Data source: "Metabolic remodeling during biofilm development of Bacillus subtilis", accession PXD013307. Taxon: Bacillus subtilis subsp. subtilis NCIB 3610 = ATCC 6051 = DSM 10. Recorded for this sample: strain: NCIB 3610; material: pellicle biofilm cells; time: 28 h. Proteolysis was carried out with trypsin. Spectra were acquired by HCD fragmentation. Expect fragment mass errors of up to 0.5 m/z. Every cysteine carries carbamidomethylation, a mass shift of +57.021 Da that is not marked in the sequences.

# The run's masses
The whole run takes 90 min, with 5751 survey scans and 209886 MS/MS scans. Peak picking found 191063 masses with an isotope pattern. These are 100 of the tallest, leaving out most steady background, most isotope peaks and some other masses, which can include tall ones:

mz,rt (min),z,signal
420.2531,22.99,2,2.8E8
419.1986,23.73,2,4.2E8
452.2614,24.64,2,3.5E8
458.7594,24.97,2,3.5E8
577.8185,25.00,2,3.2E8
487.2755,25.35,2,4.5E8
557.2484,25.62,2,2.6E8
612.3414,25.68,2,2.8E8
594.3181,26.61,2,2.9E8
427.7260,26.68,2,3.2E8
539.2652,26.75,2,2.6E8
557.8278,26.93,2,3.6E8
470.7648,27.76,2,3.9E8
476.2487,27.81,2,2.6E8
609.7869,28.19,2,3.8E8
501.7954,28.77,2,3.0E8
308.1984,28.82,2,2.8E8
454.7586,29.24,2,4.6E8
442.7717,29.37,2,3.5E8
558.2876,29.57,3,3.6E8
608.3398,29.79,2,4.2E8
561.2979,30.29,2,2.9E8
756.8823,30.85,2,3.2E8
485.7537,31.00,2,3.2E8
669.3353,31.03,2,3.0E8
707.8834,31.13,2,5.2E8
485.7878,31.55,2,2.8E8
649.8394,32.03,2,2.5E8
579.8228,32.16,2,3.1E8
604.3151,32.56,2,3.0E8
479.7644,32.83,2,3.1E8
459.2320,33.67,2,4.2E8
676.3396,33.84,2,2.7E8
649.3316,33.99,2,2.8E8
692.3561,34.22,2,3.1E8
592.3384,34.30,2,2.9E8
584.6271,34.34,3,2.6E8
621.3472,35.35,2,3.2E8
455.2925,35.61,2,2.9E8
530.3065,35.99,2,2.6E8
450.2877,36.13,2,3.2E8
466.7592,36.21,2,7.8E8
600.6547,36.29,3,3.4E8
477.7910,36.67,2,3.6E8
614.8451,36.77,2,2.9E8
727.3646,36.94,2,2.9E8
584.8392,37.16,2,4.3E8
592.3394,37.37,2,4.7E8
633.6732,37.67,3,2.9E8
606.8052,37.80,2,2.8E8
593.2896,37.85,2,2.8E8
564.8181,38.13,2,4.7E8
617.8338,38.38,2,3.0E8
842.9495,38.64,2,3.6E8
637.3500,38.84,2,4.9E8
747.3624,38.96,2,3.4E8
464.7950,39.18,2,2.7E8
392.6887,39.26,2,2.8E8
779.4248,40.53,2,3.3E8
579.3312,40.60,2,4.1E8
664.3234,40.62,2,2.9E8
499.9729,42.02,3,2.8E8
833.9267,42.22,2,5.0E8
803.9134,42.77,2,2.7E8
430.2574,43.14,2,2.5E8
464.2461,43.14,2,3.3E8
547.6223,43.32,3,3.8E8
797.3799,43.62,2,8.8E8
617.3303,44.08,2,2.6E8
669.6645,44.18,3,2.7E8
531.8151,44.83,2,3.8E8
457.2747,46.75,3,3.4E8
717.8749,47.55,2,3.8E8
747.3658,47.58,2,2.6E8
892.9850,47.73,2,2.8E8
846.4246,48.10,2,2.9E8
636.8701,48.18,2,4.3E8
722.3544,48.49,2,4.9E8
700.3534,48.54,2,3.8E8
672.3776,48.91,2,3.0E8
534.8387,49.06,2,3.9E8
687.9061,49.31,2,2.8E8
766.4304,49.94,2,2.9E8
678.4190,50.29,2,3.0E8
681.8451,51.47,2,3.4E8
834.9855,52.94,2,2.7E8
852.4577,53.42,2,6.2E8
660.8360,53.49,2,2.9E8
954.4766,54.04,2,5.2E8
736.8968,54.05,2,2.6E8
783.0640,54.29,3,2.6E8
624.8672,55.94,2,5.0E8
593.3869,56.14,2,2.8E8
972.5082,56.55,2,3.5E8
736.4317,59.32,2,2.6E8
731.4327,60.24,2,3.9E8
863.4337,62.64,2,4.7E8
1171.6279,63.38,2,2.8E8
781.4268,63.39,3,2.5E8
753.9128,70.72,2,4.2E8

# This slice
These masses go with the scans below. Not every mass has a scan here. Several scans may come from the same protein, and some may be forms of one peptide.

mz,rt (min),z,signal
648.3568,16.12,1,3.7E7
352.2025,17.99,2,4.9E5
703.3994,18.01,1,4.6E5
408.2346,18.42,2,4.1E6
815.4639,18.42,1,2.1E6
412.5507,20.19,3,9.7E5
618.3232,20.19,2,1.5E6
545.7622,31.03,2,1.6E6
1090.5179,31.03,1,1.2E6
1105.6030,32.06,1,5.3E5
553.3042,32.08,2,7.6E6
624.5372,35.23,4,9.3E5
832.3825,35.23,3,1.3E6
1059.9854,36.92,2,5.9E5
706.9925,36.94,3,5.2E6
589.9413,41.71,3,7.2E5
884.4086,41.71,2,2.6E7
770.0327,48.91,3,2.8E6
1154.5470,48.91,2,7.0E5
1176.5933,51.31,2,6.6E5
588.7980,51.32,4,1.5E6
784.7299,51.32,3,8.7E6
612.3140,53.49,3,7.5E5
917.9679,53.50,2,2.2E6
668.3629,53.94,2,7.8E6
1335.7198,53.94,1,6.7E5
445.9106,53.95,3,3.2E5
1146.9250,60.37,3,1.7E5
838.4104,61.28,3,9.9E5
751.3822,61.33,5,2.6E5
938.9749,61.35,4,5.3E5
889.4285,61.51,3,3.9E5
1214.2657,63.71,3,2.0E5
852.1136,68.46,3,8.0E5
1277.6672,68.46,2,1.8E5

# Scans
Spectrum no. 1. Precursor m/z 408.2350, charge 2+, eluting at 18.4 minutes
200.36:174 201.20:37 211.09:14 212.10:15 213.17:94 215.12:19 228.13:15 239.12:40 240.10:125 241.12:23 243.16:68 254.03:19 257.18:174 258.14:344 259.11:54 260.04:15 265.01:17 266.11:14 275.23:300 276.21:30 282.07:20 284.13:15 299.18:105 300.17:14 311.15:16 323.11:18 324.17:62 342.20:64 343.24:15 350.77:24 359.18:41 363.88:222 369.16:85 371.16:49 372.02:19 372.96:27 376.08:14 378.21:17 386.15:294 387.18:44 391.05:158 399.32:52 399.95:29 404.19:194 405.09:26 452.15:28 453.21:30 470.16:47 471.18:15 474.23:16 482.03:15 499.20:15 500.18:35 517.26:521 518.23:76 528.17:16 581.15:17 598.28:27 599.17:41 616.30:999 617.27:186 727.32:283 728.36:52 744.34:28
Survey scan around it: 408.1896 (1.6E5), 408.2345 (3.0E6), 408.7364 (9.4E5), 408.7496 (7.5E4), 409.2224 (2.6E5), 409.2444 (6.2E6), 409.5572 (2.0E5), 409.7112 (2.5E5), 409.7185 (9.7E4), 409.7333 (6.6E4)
Candidates:
  AQVLEQK, probability 99%
Ion assignments:
y2: 275.23
y3: 404.19
y4: 517.26
y5: 616.30
y6: 744.34
b3: 299.18
y2-H2O: 257.18
y2-NH3: 258.14
y3-H2O: 386.15
y4-NH3: 500.18
y5-H2O: 598.28
y6-NH3: 727.32
y6-H2O 2+: 363.88
prec-H2O 2+: 399.32
y3 13C: 405.09
y4 13C: 518.23
y5 13C: 617.27
y6-NH3 13C: 728.36

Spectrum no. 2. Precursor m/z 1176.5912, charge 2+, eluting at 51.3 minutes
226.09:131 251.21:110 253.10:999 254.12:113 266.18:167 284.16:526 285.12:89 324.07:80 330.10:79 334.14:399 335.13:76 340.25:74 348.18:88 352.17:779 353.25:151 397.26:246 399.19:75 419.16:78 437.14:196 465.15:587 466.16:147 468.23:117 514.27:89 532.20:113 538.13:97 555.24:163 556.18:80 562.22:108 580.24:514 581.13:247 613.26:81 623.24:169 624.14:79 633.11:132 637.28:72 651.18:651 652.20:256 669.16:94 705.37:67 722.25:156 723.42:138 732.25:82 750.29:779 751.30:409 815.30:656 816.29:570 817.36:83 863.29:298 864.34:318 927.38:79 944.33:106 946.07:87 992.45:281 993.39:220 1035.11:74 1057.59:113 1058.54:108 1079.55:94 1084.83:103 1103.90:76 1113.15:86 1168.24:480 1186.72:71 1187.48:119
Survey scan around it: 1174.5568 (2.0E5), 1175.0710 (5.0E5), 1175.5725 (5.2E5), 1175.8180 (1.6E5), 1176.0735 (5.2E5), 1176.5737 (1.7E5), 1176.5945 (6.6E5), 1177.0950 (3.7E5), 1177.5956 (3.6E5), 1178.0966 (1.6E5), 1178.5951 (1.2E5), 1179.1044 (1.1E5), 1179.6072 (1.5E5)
Candidates:
  HDVIDAVLESSELEPYSALHK, probability 99%
Ion assignments:
y2: 284.16
y3: 397.26
y4: 468.23
y5: 555.24
y7: 815.30
y8: 944.33
y9: 1057.59
y10: 1186.72
y11 2+: 637.28
b2: 253.10
b3: 352.17
b4: 465.15
b5: 580.24
b6: 651.18
b7: 750.29
b8: 863.29
b9: 992.45
b10: 1079.55
b19 2+: 1035.11
y2-H2O: 266.18
y8-NH3: 927.38
b3-H2O: 334.14
b5-H2O: 562.22
b6-H2O: 633.11
b7-H2O: 732.25
a3: 324.07
a4: 437.14
a6: 623.24
a7: 722.25
b3 13C: 353.25
b4 13C: 466.16
y5 13C: 556.18
b5 13C: 581.13
b6 13C: 652.20
b7 13C: 751.30
b9 13C: 993.39

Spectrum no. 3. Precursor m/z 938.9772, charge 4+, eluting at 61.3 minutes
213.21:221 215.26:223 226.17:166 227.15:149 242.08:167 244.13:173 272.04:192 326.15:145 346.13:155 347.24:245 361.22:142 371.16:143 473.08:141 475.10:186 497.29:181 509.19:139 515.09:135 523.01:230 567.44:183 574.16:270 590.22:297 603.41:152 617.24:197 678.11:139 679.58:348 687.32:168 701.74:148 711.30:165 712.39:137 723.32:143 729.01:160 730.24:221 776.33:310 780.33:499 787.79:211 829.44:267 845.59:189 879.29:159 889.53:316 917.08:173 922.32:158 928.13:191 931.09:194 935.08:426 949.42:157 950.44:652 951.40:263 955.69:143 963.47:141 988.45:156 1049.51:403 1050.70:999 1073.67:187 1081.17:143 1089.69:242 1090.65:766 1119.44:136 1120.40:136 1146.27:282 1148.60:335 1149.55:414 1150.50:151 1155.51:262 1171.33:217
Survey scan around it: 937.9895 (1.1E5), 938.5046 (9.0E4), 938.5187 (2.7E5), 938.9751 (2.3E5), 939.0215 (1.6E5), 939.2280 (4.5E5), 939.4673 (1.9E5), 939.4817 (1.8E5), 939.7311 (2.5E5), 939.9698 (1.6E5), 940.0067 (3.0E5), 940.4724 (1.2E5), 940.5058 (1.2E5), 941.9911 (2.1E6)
Candidates:
  KDYEAALASLAALKEPIDAYFDHTMVIADNESLK, probability 99%
Ion assignments:
y3: 347.24
y5: 590.22
y7: 776.33
y8: 889.53
y9: 988.45
y10: 1119.44
y12 2+: 679.58
b2: 244.13
b6: 678.11
b9: 949.42
b11 2+: 567.44
b14 2+: 723.32
b18 2+: 950.44
b26 3+: 955.69
y2-H2O: 242.08
y6-H2O: 687.32
b2-H2O: 226.17
y29 3+ or b29-H2O 3+: 1049.51

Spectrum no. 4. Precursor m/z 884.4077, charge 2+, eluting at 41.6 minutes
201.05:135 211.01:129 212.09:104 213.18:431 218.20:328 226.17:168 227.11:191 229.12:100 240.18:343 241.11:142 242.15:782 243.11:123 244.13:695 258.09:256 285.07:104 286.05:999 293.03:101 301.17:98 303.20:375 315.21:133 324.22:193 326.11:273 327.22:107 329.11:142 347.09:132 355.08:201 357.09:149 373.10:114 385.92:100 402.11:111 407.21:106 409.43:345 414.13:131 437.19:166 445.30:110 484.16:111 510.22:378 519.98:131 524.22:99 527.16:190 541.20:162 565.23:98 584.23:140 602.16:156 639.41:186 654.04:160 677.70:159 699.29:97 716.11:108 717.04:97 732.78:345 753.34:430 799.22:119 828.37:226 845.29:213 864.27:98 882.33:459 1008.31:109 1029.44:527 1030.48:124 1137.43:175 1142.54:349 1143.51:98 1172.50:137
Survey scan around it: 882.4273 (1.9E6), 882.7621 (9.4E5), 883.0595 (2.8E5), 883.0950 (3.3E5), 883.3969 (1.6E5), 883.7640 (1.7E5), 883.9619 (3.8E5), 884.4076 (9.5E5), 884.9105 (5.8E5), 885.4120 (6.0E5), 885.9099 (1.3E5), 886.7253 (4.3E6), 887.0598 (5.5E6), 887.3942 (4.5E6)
Candidates:
  GDIQPDLFENEYEAK, probability 99%
Ion assignments:
y2: 218.20
y3: 347.09
y4: 510.22
y5: 639.41
y6: 753.34
y7: 882.33
y8: 1029.44
y9: 1142.54
b3: 286.05
b4: 414.13
a3: 258.09
y8 13C: 1030.48
y9 13C: 1143.51

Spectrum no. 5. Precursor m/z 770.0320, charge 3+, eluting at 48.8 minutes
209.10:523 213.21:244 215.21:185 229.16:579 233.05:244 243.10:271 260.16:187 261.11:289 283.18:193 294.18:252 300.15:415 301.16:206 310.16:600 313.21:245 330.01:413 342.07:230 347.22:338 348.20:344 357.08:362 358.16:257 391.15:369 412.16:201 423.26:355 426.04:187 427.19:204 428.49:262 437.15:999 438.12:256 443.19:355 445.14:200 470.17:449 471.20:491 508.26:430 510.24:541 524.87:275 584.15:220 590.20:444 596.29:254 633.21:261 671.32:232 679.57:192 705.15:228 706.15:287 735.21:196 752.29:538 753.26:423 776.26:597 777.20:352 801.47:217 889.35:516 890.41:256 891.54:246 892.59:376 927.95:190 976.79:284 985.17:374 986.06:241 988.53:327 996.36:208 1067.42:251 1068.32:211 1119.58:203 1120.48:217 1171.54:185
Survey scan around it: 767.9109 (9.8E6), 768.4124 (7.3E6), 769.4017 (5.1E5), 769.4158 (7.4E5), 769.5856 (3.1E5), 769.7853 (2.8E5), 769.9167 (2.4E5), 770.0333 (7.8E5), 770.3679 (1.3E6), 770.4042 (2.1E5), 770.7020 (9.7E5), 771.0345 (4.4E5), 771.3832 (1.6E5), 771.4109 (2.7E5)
Against scan 3, this peptide measures about 1444.81 Da lighter. Shared peaks include scan 3's y3, y5, y7, y8, y9, y10 and y12 2+.
Candidates:
  EPIDAYFDHTMVIADNESLK, probability 99%
Ion assignments:
y2: 260.16
y3: 347.22
y5: 590.20
y6: 705.15
y7: 776.26
y8: 889.35
y8 2+: 445.14
y9: 988.53
y10: 1119.58
y12 2+: 679.57
y17 2+: 985.17
y2-NH3: 243.10
y14-H2O 2+: 801.47
b4-H2O: 437.15
b4-H2O 13C: 438.12
y7 13C: 777.20
y8 13C: 890.41

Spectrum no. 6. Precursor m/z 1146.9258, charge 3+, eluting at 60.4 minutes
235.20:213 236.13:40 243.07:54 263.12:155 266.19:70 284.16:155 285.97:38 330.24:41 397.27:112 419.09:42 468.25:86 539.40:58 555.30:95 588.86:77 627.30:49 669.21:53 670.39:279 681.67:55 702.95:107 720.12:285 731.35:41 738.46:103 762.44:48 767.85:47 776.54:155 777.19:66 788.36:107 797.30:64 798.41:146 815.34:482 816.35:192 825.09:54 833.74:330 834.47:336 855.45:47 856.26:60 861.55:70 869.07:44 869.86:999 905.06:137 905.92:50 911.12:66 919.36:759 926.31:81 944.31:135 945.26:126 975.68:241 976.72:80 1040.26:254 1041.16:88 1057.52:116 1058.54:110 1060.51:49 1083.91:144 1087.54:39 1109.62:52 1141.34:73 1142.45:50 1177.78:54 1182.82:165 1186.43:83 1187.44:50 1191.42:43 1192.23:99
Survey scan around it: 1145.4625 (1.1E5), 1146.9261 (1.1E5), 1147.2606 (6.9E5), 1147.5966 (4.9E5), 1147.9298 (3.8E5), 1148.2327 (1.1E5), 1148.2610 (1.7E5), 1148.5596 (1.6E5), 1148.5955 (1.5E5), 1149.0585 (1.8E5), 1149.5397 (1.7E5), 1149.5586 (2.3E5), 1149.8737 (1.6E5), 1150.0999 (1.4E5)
Compared with scan 2, the neutral mass is about 1086.59 Da heavier. Shared peaks include that scan's y2, y3, y4, y5, y7 and y9.
Candidates:
  YVLNAEQIRHDVIDAVLESSELEPYSALHK, probability 99%
Ion assignments:
y2: 284.16
y3: 397.27
y4: 468.25
y5: 555.30
y7: 815.34
y9: 1057.52
b2: 263.12
b9: 1087.54
b11 2+: 670.39
b12 2+: 720.12
b13 2+: 776.54
b14 2+: 833.74
b15 2+: 869.86
b16 2+: 919.36
b17 2+: 975.68
b18 2+: 1040.26
b19 2+: 1083.91
y2-H2O: 266.19
y7-H2O: 797.30
y7-NH3: 798.41
y8 or y17 2+: 944.31
y7 13C: 816.35

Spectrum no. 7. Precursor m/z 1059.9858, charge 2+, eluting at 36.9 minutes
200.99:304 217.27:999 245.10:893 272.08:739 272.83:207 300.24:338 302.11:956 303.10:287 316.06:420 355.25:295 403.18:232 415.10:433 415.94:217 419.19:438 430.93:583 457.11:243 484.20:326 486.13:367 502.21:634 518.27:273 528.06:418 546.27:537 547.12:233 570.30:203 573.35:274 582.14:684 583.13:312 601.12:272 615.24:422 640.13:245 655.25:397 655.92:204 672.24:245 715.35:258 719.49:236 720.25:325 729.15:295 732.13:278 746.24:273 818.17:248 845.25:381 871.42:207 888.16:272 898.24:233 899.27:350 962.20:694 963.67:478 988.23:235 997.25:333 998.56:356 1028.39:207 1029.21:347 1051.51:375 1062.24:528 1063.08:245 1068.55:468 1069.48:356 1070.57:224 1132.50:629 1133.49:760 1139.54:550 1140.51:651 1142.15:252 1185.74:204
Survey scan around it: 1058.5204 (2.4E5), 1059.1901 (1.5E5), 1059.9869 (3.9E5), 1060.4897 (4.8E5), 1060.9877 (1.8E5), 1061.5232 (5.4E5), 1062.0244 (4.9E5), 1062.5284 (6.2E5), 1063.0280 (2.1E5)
Candidates:
  MLGEDEAVAAAVNEHYM(+15.99)PR, probability 99%
Ion assignments:
y2: 272.08
y3: 419.19
y4: 582.14
y5: 719.49
y7: 962.20
y9: 1132.50
b2: 245.10
b3: 302.11
b4: 430.93
b5: 546.27
b7: 746.24
b8: 845.25
b5-H2O: 528.06
b9-H2O: 898.24
a2: 217.27
a4: 403.18
a5: 518.27
b5 13C: 547.12
y4 13C: 583.13

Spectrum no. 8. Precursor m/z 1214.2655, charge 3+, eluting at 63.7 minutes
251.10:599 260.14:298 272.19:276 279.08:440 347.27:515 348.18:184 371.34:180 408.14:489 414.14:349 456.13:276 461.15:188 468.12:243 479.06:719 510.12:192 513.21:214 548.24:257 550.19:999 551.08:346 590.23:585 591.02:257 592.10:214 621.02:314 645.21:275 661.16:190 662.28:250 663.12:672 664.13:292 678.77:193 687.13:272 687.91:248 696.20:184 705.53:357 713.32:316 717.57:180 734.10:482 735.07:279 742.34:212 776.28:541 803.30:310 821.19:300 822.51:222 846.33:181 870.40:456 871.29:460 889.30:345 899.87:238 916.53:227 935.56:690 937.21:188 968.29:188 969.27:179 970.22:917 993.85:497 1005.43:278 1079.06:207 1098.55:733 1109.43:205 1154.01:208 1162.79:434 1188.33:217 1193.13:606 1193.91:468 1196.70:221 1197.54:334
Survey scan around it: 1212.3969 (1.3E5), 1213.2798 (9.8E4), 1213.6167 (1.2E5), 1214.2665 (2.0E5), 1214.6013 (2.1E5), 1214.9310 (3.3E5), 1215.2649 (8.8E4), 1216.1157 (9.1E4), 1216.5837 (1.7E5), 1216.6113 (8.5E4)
Against scan 3, the neutral mass is about 112.11 Da lighter. Recurring here: that scan's y3, y5, y7 and y8.
Candidates:
  DYEAALASLAALKEPIDAYFDHTM(+15.99)VIADNESLK, probability 99%
Ion assignments:
y2: 260.14
y3: 347.27
y5: 590.23
y7: 776.28
y8: 889.30
y15 2+: 899.87
y16 2+: 935.56
y17 3+: 662.28
y20 2+: 1162.79
b2: 279.08
b3: 408.14
b4: 479.06
b5: 550.19
b6: 663.12
b7: 734.10
b8: 821.19
b10: 1005.43
b4-H2O: 461.15
b6-H2O: 645.21
b8-H2O: 803.30
a2: 251.10
b5 13C: 551.08
b6 13C: 664.13
b7 13C: 735.07

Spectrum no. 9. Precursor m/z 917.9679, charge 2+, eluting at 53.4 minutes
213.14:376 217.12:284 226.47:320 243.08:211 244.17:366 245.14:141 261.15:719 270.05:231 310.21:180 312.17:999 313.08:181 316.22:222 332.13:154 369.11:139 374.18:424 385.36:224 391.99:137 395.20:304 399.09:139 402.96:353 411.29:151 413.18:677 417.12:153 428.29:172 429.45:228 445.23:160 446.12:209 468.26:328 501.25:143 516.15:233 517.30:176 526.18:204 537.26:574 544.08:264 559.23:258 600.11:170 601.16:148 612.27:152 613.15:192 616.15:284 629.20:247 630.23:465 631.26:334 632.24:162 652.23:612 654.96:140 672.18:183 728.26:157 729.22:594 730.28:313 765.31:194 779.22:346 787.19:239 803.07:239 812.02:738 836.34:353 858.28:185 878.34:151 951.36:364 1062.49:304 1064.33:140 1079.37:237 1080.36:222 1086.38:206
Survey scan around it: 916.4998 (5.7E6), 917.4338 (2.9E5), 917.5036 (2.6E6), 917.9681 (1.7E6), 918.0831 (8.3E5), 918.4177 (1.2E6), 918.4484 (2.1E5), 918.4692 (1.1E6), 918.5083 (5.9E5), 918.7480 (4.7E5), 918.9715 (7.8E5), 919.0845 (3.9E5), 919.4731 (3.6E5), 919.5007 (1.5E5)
Candidates:
  IVPVDTMQDAIDYLNK, probability 99%
Ion assignments:
y2: 261.15
y3: 374.18
y4: 537.26
y5: 652.23
y6: 765.31
y7: 836.34
y8: 951.36
y9: 1079.37
y14 2+: 812.02
b2: 213.14
b3: 310.21
y2-H2O: 243.08
a7: 728.26

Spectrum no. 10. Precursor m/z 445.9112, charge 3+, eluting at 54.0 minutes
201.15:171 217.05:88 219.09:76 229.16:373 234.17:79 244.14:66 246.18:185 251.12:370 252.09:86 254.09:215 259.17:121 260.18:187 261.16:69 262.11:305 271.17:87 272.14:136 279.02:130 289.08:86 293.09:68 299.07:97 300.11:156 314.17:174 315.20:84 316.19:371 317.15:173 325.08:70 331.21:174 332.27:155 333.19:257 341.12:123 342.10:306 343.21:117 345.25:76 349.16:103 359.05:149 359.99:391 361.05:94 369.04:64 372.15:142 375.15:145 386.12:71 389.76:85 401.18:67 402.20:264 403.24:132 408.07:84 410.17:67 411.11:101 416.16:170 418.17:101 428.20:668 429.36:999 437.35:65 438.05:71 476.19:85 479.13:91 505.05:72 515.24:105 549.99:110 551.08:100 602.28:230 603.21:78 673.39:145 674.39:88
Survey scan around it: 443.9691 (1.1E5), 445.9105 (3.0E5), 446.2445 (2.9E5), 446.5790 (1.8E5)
Against scan 8, this peptide measures about 2305.06 Da lighter. The peaks in common include that scan's b2, b3, b4 and y2.
Candidates:
  DYEAALASLAALK, probability 99%
Ion assignments:
y2: 260.18
y3: 331.21
y4: 402.20
y5: 515.24
y7: 673.39
y9 2+: 429.36
b2: 279.02
b3: 408.07
b4: 479.13
b8 2+: 411.11
y3-NH3: 314.17
a2: 251.12

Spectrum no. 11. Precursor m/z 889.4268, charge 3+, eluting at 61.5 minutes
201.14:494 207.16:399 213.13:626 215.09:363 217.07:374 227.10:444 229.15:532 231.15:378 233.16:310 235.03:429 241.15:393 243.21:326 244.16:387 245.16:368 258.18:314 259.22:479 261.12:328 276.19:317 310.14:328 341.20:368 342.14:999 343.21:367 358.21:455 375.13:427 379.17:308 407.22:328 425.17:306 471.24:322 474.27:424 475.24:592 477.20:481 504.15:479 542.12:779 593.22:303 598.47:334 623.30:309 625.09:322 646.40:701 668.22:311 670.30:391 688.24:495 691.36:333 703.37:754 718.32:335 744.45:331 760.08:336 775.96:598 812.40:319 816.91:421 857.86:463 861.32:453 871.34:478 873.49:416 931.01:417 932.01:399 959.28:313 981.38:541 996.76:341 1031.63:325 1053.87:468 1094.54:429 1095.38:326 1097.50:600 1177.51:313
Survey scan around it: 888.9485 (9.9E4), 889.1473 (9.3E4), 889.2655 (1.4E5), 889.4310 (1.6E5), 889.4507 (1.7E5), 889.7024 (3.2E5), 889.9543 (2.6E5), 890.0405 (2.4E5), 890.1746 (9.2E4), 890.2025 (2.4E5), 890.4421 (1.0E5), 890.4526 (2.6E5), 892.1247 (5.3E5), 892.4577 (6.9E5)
Candidates: no confident match

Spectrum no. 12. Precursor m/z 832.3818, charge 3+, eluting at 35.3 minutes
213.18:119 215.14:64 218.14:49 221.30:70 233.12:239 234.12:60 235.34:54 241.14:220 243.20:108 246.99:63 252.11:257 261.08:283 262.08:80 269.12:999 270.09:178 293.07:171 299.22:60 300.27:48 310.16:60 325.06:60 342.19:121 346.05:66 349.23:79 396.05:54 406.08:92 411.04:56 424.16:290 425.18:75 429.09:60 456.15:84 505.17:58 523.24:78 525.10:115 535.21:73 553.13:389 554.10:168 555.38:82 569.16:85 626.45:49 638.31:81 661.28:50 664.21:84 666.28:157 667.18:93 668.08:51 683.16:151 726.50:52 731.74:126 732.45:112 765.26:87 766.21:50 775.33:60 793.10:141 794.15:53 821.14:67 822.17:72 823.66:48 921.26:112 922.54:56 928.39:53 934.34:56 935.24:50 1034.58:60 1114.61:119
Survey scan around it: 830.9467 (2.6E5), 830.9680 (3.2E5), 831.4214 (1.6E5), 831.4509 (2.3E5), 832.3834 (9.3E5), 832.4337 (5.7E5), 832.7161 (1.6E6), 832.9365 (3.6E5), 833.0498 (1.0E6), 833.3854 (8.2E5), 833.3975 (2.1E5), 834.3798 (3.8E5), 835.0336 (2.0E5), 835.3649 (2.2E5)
Candidates:
  MHPYYEIVPDESIKEEGESDK, probability 99%
Ion assignments:
y3: 349.23
y5: 535.21
y6: 664.21
y7: 793.10
y8: 921.26
y9: 1034.58
y12 2+: 683.16
y12 3+: 456.15
b2: 269.12
b6: 821.14
b6 2+: 411.04
b7: 934.34
a2: 241.14
y15-H2O 3+ or y10-NH3 2+: 553.13
y13 2+ or b12 2+: 731.74
y7 13C: 794.15

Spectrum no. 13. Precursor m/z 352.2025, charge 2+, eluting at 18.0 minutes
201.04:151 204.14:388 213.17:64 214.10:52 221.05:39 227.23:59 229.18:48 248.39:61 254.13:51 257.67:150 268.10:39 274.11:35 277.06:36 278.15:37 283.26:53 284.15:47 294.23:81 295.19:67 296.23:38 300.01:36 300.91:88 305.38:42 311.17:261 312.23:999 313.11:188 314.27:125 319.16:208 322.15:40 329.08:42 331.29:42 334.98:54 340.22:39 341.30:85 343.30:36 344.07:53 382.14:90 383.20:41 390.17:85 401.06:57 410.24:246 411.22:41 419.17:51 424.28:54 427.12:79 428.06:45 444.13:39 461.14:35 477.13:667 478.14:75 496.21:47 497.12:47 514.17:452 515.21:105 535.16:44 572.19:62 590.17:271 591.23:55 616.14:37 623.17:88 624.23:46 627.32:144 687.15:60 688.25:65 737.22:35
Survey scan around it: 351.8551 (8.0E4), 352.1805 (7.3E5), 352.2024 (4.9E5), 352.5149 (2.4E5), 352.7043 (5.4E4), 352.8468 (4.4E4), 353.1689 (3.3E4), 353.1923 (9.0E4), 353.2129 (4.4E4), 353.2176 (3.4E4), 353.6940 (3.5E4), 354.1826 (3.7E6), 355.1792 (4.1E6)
Candidates:
  IISADGK, probability 98%
Ion assignments:
y2: 204.14
y3: 319.16
y4: 390.17
y5: 477.13
y6: 590.17
b2: 227.23
y5 13C: 478.14
y6 13C: 591.23

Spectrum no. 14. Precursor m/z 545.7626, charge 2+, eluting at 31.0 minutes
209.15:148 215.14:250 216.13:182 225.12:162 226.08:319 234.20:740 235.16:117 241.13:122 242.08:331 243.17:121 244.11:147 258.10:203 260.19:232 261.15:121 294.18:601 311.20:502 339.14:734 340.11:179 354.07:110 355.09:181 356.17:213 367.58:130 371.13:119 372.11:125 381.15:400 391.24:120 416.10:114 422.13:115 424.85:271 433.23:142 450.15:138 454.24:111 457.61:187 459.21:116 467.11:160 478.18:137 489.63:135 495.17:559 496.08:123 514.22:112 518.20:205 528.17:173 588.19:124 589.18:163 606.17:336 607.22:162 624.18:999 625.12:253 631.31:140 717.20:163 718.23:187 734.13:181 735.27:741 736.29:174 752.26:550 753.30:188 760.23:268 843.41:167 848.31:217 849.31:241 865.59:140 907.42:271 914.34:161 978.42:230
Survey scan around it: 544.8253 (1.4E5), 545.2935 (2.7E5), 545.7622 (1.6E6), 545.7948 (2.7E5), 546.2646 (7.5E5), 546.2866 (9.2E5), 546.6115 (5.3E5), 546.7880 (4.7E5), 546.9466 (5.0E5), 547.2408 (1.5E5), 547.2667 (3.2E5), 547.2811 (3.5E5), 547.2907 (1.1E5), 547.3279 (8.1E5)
Candidates:
  (-17.03)-QNLQENFSK, probability 99%
Ion assignments:
y2: 234.20
y3: 381.15
y4: 495.17
y5: 624.18
y6: 752.26
y7 2+: 433.23
b2: 226.08
b3: 339.14
b4: 467.11
y4-NH3: 478.18
y6-NH3: 735.27
y7-NH3: 848.31
b4-NH3: 450.15
a3: 311.20
y4 13C: 496.08
y5 13C: 625.12
y6-NH3 13C: 736.29
y6 13C: 753.30

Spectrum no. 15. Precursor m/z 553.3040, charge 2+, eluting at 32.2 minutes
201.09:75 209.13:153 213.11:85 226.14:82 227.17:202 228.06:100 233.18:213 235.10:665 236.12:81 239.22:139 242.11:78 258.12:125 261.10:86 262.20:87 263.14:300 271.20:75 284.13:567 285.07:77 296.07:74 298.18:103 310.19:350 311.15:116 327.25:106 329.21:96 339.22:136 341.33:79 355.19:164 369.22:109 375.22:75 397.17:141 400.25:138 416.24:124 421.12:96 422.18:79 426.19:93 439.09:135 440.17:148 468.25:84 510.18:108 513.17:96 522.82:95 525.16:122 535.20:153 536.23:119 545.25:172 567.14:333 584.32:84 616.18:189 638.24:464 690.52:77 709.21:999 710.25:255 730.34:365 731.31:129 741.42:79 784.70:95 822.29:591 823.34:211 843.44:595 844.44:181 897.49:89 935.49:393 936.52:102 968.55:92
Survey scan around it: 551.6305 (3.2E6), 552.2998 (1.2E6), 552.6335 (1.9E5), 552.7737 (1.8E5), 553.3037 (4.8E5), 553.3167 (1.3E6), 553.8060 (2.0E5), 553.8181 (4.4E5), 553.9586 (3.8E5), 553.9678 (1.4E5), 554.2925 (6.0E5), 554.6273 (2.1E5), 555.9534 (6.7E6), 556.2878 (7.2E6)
Candidates:
  YVLNAEQIR, probability 99%
Ion assignments:
y3: 416.24
y4: 545.25
y5: 616.18
y6: 730.34
y7: 843.44
b2: 263.14
y2-NH3: 271.20
a2: 235.10
y6 13C: 731.31
y7 13C: 844.44

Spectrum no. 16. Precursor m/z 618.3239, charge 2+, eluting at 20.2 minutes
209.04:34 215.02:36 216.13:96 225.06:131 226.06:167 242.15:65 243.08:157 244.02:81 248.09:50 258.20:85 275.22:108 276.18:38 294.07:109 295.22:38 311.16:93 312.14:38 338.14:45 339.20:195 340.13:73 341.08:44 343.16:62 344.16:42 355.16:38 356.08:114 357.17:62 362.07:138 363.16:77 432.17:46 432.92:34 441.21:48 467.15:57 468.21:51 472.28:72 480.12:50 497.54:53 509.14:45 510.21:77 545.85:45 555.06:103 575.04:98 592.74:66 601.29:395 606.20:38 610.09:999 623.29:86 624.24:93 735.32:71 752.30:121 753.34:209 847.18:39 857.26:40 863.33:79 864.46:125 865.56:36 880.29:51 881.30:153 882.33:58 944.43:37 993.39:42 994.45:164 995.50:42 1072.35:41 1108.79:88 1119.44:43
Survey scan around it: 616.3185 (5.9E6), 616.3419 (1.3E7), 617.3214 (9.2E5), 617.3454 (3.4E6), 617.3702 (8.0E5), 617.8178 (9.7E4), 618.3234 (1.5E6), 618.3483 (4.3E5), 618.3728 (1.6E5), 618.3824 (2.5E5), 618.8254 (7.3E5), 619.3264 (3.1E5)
Candidates:
  QNLQENFSKK, probability 99%
Ion assignments:
y2: 275.22
y3: 362.07
y4: 509.14
y5: 623.29
y6: 752.30
y7: 880.29
y8: 993.39
b2: 243.08
b3: 356.08
y2-NH3: 258.20
y5-NH3: 606.20
y6-NH3: 735.32
y7-NH3: 863.33
b2-H2O: 225.06
b2-NH3: 226.06
b3-H2O: 338.14
b3-NH3: 339.20
b4-NH3: 467.15
b7-NH3: 857.26
b8-NH3: 944.43
b9-NH3: 1072.35
a2: 215.02
prec-NH3 2+: 610.09

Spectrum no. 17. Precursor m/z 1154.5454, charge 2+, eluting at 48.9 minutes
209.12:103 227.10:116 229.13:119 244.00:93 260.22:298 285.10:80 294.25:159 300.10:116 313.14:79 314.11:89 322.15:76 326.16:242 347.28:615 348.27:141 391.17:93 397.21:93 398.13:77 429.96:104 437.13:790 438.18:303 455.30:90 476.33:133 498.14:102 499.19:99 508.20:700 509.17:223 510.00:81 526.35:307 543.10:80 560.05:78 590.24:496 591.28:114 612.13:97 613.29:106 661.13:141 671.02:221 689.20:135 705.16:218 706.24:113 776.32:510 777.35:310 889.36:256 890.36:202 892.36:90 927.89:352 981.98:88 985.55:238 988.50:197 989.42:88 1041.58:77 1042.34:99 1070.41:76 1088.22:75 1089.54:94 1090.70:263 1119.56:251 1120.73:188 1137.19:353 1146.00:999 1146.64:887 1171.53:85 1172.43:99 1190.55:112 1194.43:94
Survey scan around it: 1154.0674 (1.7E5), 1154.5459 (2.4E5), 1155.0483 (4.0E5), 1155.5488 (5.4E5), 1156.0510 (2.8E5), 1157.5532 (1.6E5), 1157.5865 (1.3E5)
Same neutral mass as scan 5, at another charge and at about the same time. Shared peaks include scan 5's y2, y3, y5, y7, y8, y9 and y10.
Candidates:
  EPIDAYFDHTMVIADNESLK, probability 99%
Ion assignments:
y2: 260.22
y3: 347.28
y4: 476.33
y5: 590.24
y7: 776.32
y8: 889.36
y9: 988.50
y10: 1119.56
y16 2+: 927.89
y18 2+: 1041.58
b2: 227.10
b4: 455.30
b5: 526.35
b6: 689.20
b2-H2O: 209.12
b3-H2O: 322.15
b4-H2O: 437.13
b5-H2O: 508.20
b9-H2O: 1070.41
b10-H2O: 1171.53
a5: 498.14
prec-H2O 2+: 1146.00
b4-H2O 13C: 438.18
b5-H2O 13C: 509.17
y5 13C: 591.28
y7 13C: 777.35
y9 13C: 989.42
y10 13C: 1120.73

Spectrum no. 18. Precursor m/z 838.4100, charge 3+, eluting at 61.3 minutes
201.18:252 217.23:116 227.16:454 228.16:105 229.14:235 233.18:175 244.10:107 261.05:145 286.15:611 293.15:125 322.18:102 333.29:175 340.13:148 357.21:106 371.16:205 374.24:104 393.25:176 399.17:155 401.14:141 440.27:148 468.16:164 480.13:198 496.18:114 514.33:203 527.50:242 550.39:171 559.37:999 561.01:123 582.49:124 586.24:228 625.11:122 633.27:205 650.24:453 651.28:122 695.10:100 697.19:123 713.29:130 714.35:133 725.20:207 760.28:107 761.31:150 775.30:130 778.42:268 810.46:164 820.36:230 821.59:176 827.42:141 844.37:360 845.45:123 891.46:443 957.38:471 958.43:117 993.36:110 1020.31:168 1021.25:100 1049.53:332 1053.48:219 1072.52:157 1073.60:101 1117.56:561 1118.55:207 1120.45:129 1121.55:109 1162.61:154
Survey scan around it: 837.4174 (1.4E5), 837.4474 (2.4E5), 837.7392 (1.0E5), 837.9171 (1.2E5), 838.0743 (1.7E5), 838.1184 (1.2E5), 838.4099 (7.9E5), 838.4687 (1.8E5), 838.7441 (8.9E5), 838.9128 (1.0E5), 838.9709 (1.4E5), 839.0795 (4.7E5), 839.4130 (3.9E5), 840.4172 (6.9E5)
Candidates:
  FDLVTHMIYEFPELQGIM(+15.99)GEK, probability 98%
Ion assignments:
y3: 333.29
y4: 480.13
y6: 650.24
y7: 778.42
y8: 891.46
y10: 1117.56
y10 2+: 559.37
y12 2+: 697.19
b6: 713.29
b6 2+: 357.21
b7: 844.37
b8: 957.38
b9: 1120.45
b9 2+: 561.01
y7-H2O: 760.28
y7-NH3: 761.31
y6-NH3 or y11 2+: 633.27
y17 2+ or y9: 1020.31
y6 13C: 651.28
b7 13C: 845.45
b8 13C: 958.43
y10 13C: 1118.55
b9 13C: 1121.55

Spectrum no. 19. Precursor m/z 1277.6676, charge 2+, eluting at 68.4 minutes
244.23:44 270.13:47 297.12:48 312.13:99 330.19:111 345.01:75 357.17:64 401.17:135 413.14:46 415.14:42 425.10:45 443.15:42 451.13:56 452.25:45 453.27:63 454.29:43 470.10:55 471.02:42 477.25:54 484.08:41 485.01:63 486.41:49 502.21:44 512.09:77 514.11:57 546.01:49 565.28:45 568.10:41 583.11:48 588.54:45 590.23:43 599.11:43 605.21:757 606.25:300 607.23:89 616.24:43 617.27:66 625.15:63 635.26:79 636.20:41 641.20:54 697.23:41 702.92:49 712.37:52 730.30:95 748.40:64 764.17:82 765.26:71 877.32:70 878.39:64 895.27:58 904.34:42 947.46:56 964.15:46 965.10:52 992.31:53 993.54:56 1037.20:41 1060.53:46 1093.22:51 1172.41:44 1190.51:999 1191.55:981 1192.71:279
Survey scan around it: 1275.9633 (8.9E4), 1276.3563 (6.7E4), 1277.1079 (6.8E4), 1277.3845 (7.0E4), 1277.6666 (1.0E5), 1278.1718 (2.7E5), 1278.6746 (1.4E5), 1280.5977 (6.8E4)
Candidates:
  LDTIASFFSIGVIPTGSQDPYGLR, probability 90%
Ion assignments:
y3: 345.01
y5: 605.21
y9: 992.31
y11: 1190.51
b3: 330.19
b4: 443.15
b5: 514.11
b7: 748.40
b8: 895.27
y2-H2O: 270.13
y11-H2O: 1172.41
b3-H2O: 312.13
b4-H2O: 425.10
b6-H2O: 583.11
b8-H2O: 877.32
a4: 415.14
b7-H2O or y14 2+: 730.30
y5 13C: 606.25

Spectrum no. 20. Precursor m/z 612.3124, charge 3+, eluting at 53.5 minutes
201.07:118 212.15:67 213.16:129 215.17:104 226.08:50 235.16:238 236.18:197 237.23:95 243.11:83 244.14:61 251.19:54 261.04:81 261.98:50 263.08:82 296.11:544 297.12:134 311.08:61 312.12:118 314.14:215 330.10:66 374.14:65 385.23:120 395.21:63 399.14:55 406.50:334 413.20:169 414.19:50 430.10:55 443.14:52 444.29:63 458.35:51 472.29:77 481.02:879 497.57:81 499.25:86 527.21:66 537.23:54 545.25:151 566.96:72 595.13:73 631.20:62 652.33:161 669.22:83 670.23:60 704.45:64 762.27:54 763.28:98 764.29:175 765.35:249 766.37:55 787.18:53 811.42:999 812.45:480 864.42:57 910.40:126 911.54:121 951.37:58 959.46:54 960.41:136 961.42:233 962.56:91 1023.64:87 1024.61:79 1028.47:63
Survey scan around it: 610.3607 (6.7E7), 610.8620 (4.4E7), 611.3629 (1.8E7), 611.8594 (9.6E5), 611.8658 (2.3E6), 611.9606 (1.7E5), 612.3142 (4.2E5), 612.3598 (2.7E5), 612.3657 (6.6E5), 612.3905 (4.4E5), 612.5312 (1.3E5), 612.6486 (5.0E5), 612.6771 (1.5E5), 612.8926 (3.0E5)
The same neutral mass as scan 9, in a different charge state and at about the same time. The peaks in common include that scan's b2, y2, y3, y4, y5, y6 and y8.
Candidates:
  IVPVDTMQDAIDYLNK, probability 99%
Ion assignments:
y2: 261.04
y3: 374.14
y4: 537.23
y5: 652.33
y6: 765.35
y8: 951.37
y13 2+: 763.28
y14 2+: 811.42
b2: 213.16
y2-H2O: 243.11
y6 13C: 766.37

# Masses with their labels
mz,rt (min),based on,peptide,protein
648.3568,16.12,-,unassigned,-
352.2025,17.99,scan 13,IISADGK,ylbL
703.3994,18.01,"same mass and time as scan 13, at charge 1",IISADGK,ylbL
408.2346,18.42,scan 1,AQVLEQK,glyS
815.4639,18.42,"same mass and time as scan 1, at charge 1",AQVLEQK,glyS
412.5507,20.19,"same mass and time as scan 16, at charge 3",QNLQENFSKK,glyS
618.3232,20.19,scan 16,QNLQENFSKK,glyS
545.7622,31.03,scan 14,(-17.03)-QNLQENFSK,glyS
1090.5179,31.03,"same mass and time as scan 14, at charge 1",(-17.03)-QNLQENFSK,glyS
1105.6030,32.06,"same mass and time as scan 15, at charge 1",YVLNAEQIR,glyS
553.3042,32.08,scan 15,YVLNAEQIR,glyS
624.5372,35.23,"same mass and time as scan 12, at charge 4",MHPYYEIVPDESIKEEGESDK,ylbL
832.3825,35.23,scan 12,MHPYYEIVPDESIKEEGESDK,ylbL
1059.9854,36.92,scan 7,MLGEDEAVAAAVNEHYM(+15.99)PR,glyS
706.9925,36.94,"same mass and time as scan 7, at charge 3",MLGEDEAVAAAVNEHYM(+15.99)PR,glyS
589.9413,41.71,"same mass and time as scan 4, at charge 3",GDIQPDLFENEYEAK,glyS
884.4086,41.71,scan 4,GDIQPDLFENEYEAK,glyS
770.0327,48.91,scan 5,EPIDAYFDHTMVIADNESLK,glyS
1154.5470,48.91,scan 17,EPIDAYFDHTMVIADNESLK,glyS
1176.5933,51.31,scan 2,HDVIDAVLESSELEPYSALHK,glyS
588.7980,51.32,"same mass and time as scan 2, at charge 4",HDVIDAVLESSELEPYSALHK,glyS
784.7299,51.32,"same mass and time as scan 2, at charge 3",HDVIDAVLESSELEPYSALHK,glyS
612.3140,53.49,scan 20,IVPVDTMQDAIDYLNK,ylbL
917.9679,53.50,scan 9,IVPVDTMQDAIDYLNK,ylbL
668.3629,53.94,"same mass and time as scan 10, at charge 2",DYEAALASLAALK,glyS
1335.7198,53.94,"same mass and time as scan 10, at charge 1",DYEAALASLAALK,glyS
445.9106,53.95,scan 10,DYEAALASLAALK,glyS
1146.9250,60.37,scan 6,YVLNAEQIRHDVIDAVLESSELEPYSALHK,glyS
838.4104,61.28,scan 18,FDLVTHMIYEFPELQGIM(+15.99)GEK,glyS
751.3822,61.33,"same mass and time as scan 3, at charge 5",KDYEAALASLAALKEPIDAYFDHTMVIADNESLK,glyS
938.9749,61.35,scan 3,KDYEAALASLAALKEPIDAYFDHTMVIADNESLK,glyS
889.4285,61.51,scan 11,unassigned,-
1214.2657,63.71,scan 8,DYEAALASLAALKEPIDAYFDHTM(+15.99)VIADNESLK,glyS
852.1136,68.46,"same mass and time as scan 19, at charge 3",LDTIASFFSIGVIPTGSQDPYGLR,glyS
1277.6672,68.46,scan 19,LDTIASFFSIGVIPTGSQDPYGLR,glyS

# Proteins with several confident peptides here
- Scans 1, 2, 3, 4, 5, 6, 7, 8, 10, 14, 15, 16, 17, 18 and 19: 14 peptides of Glycine--tRNA ligase beta subunit (glyS, P54381). These scans cover residues 395-415, 419-437, 458-481, 525-561, 587-601 and 611-653 of its 679 residues.
- Scans 9, 12, 13 and 20: 3 peptides of Uncharacterized protein YlbL (ylbL, O34470). These scans cover residues 74-94, 151-157 and 320-335 of its 341 residues.